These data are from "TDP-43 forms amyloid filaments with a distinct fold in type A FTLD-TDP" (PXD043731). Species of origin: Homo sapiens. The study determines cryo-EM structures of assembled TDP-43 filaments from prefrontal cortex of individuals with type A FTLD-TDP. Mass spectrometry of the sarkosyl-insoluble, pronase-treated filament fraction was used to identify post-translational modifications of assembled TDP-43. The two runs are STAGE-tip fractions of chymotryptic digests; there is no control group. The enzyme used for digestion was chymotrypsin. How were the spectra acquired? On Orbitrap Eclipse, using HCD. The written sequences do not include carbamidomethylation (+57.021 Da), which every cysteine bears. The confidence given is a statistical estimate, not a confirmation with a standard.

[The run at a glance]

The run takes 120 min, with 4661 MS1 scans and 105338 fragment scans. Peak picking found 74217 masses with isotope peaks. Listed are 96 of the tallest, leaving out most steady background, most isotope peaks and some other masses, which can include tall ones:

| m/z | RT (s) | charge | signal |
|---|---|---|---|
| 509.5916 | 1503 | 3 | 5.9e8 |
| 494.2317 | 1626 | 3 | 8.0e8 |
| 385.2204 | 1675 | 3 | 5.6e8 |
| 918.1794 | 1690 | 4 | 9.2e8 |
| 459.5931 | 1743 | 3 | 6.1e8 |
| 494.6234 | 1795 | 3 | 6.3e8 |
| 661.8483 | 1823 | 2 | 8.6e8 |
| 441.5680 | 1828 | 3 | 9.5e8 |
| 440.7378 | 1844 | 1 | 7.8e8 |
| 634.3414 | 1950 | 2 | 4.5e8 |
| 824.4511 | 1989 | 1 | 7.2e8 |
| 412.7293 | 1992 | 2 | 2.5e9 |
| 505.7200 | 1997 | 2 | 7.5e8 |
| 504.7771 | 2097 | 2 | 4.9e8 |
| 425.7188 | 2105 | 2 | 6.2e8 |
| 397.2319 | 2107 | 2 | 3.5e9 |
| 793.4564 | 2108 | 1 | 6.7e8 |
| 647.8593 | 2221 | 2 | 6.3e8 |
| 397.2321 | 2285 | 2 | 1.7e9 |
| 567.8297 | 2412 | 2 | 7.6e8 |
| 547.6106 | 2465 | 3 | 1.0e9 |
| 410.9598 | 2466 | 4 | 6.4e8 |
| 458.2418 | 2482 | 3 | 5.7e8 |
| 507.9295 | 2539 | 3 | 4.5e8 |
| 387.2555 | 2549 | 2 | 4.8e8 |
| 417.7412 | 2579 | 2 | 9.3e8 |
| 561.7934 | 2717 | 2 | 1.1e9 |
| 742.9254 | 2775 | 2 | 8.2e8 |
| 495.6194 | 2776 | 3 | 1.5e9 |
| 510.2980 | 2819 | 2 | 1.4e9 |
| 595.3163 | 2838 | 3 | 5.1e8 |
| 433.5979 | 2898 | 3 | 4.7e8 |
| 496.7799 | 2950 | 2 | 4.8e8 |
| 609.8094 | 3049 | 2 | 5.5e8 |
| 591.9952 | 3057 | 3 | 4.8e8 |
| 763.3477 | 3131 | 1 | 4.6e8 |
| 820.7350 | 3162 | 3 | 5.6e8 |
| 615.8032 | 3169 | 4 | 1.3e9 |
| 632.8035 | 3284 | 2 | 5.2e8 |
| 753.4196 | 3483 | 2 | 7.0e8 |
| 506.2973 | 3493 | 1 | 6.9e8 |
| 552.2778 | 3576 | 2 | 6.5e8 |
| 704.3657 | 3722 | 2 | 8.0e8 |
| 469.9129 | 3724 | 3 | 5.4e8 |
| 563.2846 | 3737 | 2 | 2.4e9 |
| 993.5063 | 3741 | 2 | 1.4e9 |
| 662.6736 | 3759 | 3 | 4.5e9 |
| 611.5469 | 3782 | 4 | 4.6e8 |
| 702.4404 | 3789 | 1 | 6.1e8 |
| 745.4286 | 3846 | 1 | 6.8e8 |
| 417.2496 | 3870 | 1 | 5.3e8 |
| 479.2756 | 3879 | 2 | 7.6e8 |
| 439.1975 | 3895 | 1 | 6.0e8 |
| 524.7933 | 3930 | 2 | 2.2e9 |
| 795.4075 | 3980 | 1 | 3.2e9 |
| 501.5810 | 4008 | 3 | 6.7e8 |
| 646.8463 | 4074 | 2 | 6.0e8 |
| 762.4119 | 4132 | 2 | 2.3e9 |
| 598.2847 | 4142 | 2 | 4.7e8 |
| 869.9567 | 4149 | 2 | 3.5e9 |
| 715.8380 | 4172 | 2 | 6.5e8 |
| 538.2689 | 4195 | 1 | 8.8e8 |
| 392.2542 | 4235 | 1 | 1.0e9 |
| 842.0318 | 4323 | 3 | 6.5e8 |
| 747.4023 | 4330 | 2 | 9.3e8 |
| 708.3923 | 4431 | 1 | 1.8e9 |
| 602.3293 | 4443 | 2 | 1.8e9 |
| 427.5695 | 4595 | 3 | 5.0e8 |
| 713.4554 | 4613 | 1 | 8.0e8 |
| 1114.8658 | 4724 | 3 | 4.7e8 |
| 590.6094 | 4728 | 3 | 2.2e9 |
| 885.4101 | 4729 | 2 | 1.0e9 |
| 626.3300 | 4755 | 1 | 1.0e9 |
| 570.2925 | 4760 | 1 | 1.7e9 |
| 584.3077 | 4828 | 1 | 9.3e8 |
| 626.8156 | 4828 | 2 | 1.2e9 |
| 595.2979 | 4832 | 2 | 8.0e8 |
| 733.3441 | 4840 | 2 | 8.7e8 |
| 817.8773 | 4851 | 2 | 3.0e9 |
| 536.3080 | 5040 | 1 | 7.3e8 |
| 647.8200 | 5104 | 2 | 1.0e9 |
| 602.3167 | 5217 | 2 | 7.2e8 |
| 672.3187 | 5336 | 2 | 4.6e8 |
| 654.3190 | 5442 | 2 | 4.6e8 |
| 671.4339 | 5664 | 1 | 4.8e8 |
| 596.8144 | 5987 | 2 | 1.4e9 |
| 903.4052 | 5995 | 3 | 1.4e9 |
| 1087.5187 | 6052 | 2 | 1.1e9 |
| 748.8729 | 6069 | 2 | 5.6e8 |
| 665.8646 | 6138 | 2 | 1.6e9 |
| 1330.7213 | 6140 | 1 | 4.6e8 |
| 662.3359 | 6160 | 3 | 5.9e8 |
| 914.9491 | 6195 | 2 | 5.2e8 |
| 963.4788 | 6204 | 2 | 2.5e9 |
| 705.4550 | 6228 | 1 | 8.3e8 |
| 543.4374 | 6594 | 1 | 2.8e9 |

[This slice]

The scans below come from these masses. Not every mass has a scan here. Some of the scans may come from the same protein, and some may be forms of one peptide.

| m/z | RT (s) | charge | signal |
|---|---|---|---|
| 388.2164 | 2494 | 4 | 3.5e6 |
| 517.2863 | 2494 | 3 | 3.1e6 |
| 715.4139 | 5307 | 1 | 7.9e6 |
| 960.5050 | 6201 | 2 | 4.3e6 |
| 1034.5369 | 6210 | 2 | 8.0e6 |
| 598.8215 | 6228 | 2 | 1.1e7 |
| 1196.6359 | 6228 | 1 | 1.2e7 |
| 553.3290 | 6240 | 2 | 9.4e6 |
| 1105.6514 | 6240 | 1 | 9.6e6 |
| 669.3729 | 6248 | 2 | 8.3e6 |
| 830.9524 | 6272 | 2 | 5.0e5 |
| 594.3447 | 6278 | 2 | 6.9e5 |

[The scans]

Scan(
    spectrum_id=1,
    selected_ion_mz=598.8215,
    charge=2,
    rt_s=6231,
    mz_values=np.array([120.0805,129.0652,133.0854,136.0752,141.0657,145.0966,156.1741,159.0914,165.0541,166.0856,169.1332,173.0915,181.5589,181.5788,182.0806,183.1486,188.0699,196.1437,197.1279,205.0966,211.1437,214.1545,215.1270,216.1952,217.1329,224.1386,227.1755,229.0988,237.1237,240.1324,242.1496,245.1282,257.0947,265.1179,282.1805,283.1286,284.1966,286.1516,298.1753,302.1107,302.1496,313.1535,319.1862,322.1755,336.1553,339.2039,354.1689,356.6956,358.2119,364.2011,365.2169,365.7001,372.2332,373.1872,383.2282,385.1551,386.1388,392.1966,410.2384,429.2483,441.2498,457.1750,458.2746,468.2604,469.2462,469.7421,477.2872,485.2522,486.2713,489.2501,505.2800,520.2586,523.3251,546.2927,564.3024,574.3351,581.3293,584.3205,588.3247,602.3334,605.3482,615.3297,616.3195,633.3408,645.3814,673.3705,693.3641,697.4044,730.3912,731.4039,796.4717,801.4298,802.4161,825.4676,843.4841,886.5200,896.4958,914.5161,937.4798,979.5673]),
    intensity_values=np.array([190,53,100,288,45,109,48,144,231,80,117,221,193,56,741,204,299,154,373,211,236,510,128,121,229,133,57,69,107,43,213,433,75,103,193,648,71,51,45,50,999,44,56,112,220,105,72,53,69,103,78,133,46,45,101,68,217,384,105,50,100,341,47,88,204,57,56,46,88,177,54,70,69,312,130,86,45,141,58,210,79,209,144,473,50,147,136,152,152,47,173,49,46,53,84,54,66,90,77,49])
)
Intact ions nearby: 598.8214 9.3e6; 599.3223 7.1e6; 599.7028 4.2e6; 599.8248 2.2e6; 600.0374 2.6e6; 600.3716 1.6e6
Peptide: QLPFFPIATY, 0.99
Protein: Sigma intracellular receptor 2 (TMEM97, Q5BJF2)
Fragment ions: imm(F) = 120.0805, imm(Y) = 136.0752, y1 = 182.0806, a2 = 214.1545, b2-18 = 224.1386, b2 = 242.1496, y2-18 = 265.1179, internal-PIA = 282.1805, y2 = 283.1286, b3-17 = 322.1755, y3-18 = 336.1553, b3 = 339.2039, y3 = 354.1689, internal-LPF = 358.2119, internal-PIAT = 383.2282, internal-PFF = 392.1966, internal-FPIA = 429.2483, a4 = 458.2746, b4-18 = 468.2604, b4-17 = 469.2462, b4 = 486.2713, internal-PFFP = 489.2501, internal-LPFF = 505.2800, y5-18 = 546.2927, y5 = 564.3024, internal-PFFPI = 602.3334, a5 = 605.3482, b5-18 = 615.3297, b5-17 = 616.3195, b5 = 633.3408, internal-PFFPIA = 673.3705, y6-18 = 693.3641, b6 = 730.3912, b7-18 = 825.4676, b7 = 843.4841, a8 = 886.5200, b8-18 = 896.4958, b8 = 914.5161, y8-18 = 937.4798

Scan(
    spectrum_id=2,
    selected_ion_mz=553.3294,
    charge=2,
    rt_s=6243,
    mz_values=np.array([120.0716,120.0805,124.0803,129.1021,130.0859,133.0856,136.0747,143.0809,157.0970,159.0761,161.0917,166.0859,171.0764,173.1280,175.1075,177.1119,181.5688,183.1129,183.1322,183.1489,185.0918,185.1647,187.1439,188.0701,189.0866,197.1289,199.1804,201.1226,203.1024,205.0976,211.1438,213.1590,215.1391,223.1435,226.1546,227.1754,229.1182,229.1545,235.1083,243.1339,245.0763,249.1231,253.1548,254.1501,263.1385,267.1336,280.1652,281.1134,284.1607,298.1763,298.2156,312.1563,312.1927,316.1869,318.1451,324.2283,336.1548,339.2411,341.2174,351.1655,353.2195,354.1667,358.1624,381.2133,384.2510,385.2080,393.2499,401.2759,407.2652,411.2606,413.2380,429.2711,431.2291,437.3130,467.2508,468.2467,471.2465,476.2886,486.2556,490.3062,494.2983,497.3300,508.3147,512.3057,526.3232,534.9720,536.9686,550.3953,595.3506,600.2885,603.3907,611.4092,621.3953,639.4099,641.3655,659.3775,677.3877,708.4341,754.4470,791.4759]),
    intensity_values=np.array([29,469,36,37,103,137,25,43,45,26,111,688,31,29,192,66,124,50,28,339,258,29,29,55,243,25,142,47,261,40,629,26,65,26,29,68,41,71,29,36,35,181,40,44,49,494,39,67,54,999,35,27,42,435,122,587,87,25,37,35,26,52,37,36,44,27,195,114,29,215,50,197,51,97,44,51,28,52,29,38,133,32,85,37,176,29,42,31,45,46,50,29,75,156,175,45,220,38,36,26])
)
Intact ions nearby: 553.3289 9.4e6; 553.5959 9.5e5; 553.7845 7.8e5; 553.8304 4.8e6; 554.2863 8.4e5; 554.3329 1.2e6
Peptide: TTLIPILSTF, 0.99
Protein: Sigma intracellular receptor 2 (TMEM97, Q5BJF2)
Fragment ions: imm(F) = 120.0805, internal-ST-28 = 161.0917, y1 = 166.0859, internal-ST-18 = 171.0764, internal-LS-28 = 173.1280, a2 = 175.1075, internal-LS-18 = 183.1129, internal-IP-28 = 183.1489, b2-18 = 185.0918, internal-TL-28 = 187.1439, internal-ST = 189.0866, internal-TL-18 = 197.1289, internal-LI-28 = 199.1804, internal-LS = 201.1226, b2 = 203.1024, internal-IP = 211.1438, internal-TL = 215.1391, internal-LI = 227.1754, y2-18 = 249.1231, y2 = 267.1336, b3-18 = 298.1763, b3 = 316.1869, internal-LIP = 324.2283, y3-18 = 336.1548, y3 = 354.1667, a4 = 401.2759, b4-18 = 411.2606, b4 = 429.2711, internal-LIPI = 437.3130, y4 = 467.2508, b5-18 = 508.3147, internal-PILST = 512.3057, b5 = 526.3232, a6 = 611.4092, b6-18 = 621.3953, b6 = 639.4099, y6-18 = 659.3775, y6 = 677.3877

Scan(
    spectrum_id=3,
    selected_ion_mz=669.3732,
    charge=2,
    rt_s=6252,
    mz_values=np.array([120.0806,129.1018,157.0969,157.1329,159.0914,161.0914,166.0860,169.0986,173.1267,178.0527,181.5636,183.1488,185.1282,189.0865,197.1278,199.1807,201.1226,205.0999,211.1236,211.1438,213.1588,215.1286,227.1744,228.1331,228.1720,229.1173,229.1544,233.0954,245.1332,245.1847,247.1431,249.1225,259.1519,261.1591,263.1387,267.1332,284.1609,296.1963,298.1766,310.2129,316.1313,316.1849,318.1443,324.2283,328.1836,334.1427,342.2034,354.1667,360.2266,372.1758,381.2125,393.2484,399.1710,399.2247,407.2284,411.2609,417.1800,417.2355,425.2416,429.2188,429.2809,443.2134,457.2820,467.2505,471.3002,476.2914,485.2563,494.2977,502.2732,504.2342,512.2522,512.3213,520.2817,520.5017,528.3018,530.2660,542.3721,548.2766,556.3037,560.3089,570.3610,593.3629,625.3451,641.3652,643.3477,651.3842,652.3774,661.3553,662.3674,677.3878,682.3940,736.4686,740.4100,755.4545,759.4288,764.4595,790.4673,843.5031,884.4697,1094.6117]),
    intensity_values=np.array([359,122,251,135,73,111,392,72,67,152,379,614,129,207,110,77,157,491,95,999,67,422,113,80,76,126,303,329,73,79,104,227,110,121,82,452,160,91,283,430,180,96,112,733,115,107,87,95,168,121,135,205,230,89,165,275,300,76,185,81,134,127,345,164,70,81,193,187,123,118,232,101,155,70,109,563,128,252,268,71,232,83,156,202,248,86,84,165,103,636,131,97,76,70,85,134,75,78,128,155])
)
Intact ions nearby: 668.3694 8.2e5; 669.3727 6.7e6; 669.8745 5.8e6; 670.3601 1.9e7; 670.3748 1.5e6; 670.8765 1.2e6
Relative to scan 2, this peptide measures about 232.09 Da heavier. The peaks in common include scan 2's y1, y2, y3, y4 and y6. Shifted by that mass: that scan's b3 to 548.2766 (b5 here), b4 to 661.3553 (b6 here).
Peptide: TMTTLIPILSTF, 0.99
Protein: Sigma intracellular receptor 2 (TMEM97, Q5BJF2)
Fragment ions: imm(F) = 120.0806, y1 = 166.0860, a2 = 205.0999, b2 = 233.0954, y2-18 = 249.1225, y2 = 267.1332, internal-TTL-18 = 298.1766, b3-18 = 316.1313, internal-TTL = 316.1849, internal-LIP = 324.2283, b3 = 334.1427, y3 = 354.1667, internal-PILS = 411.2609, b4-18 = 417.1800, y4 = 467.2505, a5 = 520.2817, b5-18 = 530.2660, b5 = 548.2766, b6-18 = 643.3477, b6 = 661.3553, y6 = 677.3878, b7-18 = 740.4100, y7 = 790.4673

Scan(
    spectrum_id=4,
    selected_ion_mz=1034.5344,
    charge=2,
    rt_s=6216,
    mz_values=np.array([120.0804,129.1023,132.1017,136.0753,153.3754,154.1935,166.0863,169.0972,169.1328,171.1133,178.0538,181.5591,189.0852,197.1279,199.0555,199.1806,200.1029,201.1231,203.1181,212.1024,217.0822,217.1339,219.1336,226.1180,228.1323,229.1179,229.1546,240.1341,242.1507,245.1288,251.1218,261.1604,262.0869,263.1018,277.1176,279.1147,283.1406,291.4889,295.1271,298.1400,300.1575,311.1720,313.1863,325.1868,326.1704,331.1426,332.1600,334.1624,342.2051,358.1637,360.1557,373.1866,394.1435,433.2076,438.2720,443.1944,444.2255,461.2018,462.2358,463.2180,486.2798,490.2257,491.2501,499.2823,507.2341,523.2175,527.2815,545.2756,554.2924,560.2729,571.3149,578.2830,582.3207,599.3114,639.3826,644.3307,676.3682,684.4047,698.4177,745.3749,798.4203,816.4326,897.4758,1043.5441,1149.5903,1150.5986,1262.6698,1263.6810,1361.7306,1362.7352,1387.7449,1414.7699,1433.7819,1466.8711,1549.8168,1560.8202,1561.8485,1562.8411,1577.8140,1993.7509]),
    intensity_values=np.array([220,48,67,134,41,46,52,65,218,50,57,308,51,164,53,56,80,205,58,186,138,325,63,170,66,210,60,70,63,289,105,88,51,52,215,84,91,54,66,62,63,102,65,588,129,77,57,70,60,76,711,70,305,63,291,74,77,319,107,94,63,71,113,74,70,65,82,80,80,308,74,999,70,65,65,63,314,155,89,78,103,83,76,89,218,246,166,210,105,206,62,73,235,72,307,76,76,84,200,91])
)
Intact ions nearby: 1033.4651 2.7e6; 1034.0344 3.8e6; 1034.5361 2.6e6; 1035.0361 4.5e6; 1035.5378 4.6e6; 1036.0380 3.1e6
Peptide: FMDLQAVLPRELYPVEF isolated at M+1, 0.90
Protein: Sigma intracellular receptor 2 (TMEM97, Q5BJF2)
Fragment ions: imm(F) = 120.0804, imm(Y) = 136.0753, y1 = 166.0863, a2 = 251.1218, y2-18 = 277.1176, b2 = 279.1147, y2 = 295.1271, b3 = 394.1435, y4 = 491.2501, b4 = 507.2341, y9 = 1149.5903, y9 13C = 1150.5986, y10 = 1262.6698, y10 13C = 1263.6810, y11 = 1361.7306, y11 13C = 1362.7352, y12-18 = 1414.7699, y13 = 1560.8202

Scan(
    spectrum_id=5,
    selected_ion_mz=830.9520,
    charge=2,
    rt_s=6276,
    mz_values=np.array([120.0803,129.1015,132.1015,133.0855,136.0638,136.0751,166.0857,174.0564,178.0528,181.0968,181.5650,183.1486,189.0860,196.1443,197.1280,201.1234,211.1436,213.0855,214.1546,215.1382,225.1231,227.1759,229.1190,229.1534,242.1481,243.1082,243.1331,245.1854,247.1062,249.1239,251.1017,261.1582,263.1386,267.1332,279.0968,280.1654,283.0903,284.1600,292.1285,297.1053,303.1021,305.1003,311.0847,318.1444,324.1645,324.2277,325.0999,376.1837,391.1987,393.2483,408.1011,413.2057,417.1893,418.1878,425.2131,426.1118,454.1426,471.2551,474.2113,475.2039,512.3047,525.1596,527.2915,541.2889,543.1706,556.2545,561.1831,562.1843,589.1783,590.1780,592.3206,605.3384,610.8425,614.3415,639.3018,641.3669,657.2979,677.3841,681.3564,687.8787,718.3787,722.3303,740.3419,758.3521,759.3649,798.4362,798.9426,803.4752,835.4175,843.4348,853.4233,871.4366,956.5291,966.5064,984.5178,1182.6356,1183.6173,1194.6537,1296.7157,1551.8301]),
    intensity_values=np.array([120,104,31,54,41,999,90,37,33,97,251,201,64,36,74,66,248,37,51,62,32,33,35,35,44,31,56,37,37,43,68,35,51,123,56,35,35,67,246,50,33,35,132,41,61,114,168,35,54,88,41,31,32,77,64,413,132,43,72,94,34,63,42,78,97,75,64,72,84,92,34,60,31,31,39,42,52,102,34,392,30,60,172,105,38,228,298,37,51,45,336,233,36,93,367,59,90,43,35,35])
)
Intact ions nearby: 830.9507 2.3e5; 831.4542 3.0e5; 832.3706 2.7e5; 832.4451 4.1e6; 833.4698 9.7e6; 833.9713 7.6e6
Compared with scan 3, the neutral mass is about 323.16 Da heavier. Recurring here: that scan's y1, y2 and y6. Moved by the same mass: scan 3's b2 to 556.2545 (b5 here), b3 to 657.2979 (b6 here), b5 to 871.4366 (b8 here), b6 to 984.5178 (b9 here).
Peptide: SVHTMTTLIPILSTF, 0.99
Protein: Sigma intracellular receptor 2 (TMEM97, Q5BJF2)
Fragment ions: imm(F) = 120.0803, y1 = 166.0857, y2-18 = 249.1239, y2 = 267.1332, b3 = 324.1645, internal-LIP = 324.2277, b4 = 425.2131, internal-PILST = 512.3047, b10(2+) = 541.2889, b5 = 556.2545, b6 = 657.2979, y6 = 677.3841, b7-18 = 740.3419, b7 = 758.3521, a8 = 843.4348, b8-18 = 853.4233, b8 = 871.4366, b9-18 = 966.5064, b9 = 984.5178, b11 = 1194.6537

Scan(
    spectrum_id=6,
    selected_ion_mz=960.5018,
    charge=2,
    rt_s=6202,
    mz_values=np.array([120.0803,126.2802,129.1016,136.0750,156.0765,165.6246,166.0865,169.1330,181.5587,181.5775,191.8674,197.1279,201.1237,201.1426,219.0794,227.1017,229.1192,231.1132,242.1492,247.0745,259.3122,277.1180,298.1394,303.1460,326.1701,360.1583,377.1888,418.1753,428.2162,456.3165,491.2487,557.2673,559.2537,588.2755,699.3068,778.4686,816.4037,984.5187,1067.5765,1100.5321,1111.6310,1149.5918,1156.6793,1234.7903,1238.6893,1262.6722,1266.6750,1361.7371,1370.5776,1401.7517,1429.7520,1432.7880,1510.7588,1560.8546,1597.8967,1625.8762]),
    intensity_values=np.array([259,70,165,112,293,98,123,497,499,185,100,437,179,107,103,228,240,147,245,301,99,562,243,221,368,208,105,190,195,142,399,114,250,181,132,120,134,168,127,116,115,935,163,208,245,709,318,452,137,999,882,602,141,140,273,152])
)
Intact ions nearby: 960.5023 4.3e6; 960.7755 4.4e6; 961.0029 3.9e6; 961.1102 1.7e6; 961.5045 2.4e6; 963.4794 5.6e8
Peptide: MDLQAVLPRELYPVEF, 0.99
Protein: Sigma intracellular receptor 2 (TMEM97, Q5BJF2)
Fragment ions: imm(F) = 120.0803, imm(Y) = 136.0750, y1 = 166.0865, internal-PV-28 = 169.1330, internal-PV = 197.1279, internal-DL-28 = 201.1237, a2 = 219.0794, internal-DL = 229.1192, internal-LQ = 242.1492, b2 = 247.0745, y2-18 = 277.1180, internal-PVE = 326.1701, b3 = 360.1583, internal-DLQA = 428.2162, y4 = 491.2487, b5 = 559.2537, y9 = 1149.5918, a11 = 1238.6893, y10 = 1262.6722, b11 = 1266.6750, y11 = 1361.7371, a12 = 1401.7517, b12 = 1429.7520, y12 = 1432.7880, y13 = 1560.8546, b14 = 1625.8762

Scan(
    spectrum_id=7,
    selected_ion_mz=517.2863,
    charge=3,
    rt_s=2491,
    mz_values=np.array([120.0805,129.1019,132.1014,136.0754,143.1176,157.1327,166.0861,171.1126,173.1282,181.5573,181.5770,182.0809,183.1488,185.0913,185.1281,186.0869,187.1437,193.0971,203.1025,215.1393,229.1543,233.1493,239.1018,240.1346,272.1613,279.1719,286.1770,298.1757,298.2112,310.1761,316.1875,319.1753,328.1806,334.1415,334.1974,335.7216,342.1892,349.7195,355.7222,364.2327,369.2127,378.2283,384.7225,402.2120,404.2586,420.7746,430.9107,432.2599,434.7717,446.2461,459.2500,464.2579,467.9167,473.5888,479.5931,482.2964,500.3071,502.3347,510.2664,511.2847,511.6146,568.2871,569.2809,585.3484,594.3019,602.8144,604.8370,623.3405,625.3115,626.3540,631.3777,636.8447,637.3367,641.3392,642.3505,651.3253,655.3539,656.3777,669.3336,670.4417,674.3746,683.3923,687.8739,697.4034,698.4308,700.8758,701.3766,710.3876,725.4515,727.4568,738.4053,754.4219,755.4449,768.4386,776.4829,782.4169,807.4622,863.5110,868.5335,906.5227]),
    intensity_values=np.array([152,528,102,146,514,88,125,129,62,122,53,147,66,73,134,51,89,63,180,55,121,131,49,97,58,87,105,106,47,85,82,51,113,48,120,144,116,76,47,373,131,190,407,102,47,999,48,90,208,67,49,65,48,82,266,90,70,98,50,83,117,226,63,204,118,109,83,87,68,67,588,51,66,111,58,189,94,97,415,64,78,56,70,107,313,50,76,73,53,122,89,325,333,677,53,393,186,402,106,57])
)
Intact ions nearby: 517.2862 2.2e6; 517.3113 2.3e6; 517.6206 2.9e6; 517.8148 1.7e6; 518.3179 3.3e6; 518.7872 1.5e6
Peptide: GQRPETLHERLTL, 0.99
Protein: Sigma intracellular receptor 2 (TMEM97, Q5BJF2)
Fragment ions: y1 = 132.1014, b2 = 186.0869, y2-18 = 215.1393, y2 = 233.1493, b3 = 342.1892, y6(2+) = 384.7225, y7-18(2+) = 432.2599, y4 = 502.3347, prec-18(3+) = 511.2847, prec-17(3+) = 511.6146, b5 = 568.2871, b10-17(2+) = 594.3019, b10(2+) = 602.8144, y10(2+) = 604.8370, y5 = 631.3777, a6 = 641.3392, b6-18 = 651.3253, b6 = 669.3336, y11-17(2+) = 674.3746, b12-18(2+) = 700.8758, b12-18(2+) 13C = 701.3766, y12-17(2+) = 738.4053, a7 = 754.4219, y6 = 768.4386, b7 = 782.4169, y7-18 = 863.5110

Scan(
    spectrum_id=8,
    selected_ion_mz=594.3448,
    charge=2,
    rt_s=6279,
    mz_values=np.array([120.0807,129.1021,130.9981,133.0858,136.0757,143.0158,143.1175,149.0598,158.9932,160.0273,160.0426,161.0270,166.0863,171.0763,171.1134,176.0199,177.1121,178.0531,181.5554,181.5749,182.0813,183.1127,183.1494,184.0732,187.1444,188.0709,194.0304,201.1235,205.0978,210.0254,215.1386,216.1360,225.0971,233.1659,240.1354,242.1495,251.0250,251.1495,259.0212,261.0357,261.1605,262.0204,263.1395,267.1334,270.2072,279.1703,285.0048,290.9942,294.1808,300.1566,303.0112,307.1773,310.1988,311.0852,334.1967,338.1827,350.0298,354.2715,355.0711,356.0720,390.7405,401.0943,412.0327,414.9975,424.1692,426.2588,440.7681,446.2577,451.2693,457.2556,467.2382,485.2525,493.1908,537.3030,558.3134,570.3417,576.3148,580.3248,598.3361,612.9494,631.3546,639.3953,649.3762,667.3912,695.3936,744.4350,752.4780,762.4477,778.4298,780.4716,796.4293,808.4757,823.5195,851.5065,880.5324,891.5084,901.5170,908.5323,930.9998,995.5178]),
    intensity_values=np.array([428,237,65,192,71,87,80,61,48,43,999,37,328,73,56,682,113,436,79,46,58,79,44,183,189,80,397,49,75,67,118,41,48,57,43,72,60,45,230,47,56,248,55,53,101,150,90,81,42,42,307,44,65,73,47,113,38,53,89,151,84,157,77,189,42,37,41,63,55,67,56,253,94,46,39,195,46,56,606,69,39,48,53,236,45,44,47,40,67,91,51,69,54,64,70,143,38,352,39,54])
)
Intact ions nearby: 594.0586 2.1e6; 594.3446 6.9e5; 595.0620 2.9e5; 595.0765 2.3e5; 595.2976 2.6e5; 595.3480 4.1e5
Peptide: FLSHIPITLF, 0.99
Protein: Sigma intracellular receptor 2 (TMEM97, Q5BJF2)
Fragment ions: imm(F) = 120.0807, y1 = 166.0863, a2 = 233.1659, b2 = 261.1605, y2 = 279.1703, b8-18(2+) = 446.2577, a4 = 457.2556, b4-18 = 467.2382, b4 = 485.2525, a5 = 570.3417, b5-18 = 580.3248, b5 = 598.3361, a6 = 667.3912, b6 = 695.3936, b7 = 808.4757, b8-18 = 891.5084

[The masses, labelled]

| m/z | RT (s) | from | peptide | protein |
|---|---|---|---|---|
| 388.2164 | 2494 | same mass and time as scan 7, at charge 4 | GQRPETLHERLTL | TMEM97 |
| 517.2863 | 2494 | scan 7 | GQRPETLHERLTL | TMEM97 |
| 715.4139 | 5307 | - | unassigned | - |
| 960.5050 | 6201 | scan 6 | MDLQAVLPRELYPVEF | TMEM97 |
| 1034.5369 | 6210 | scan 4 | FMDLQAVLPRELYPVEF isolated at M+1 | TMEM97 |
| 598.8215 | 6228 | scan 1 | QLPFFPIATY | TMEM97 |
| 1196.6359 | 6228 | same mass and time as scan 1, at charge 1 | QLPFFPIATY | TMEM97 |
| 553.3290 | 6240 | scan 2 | TTLIPILSTF | TMEM97 |
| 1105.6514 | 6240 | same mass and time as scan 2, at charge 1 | TTLIPILSTF | TMEM97 |
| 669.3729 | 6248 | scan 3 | TMTTLIPILSTF | TMEM97 |
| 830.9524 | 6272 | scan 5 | SVHTMTTLIPILSTF | TMEM97 |
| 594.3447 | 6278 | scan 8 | FLSHIPITLF | TMEM97 |

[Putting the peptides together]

- Scans 1, 2, 3, 4, 5, 6, 7 and 8: 8 peptides of Sigma intracellular receptor 2 (TMEM97, Q5BJF2). These scans cover residues 18-43, 77-86, 104-118 and 131-143 of its 176 residues.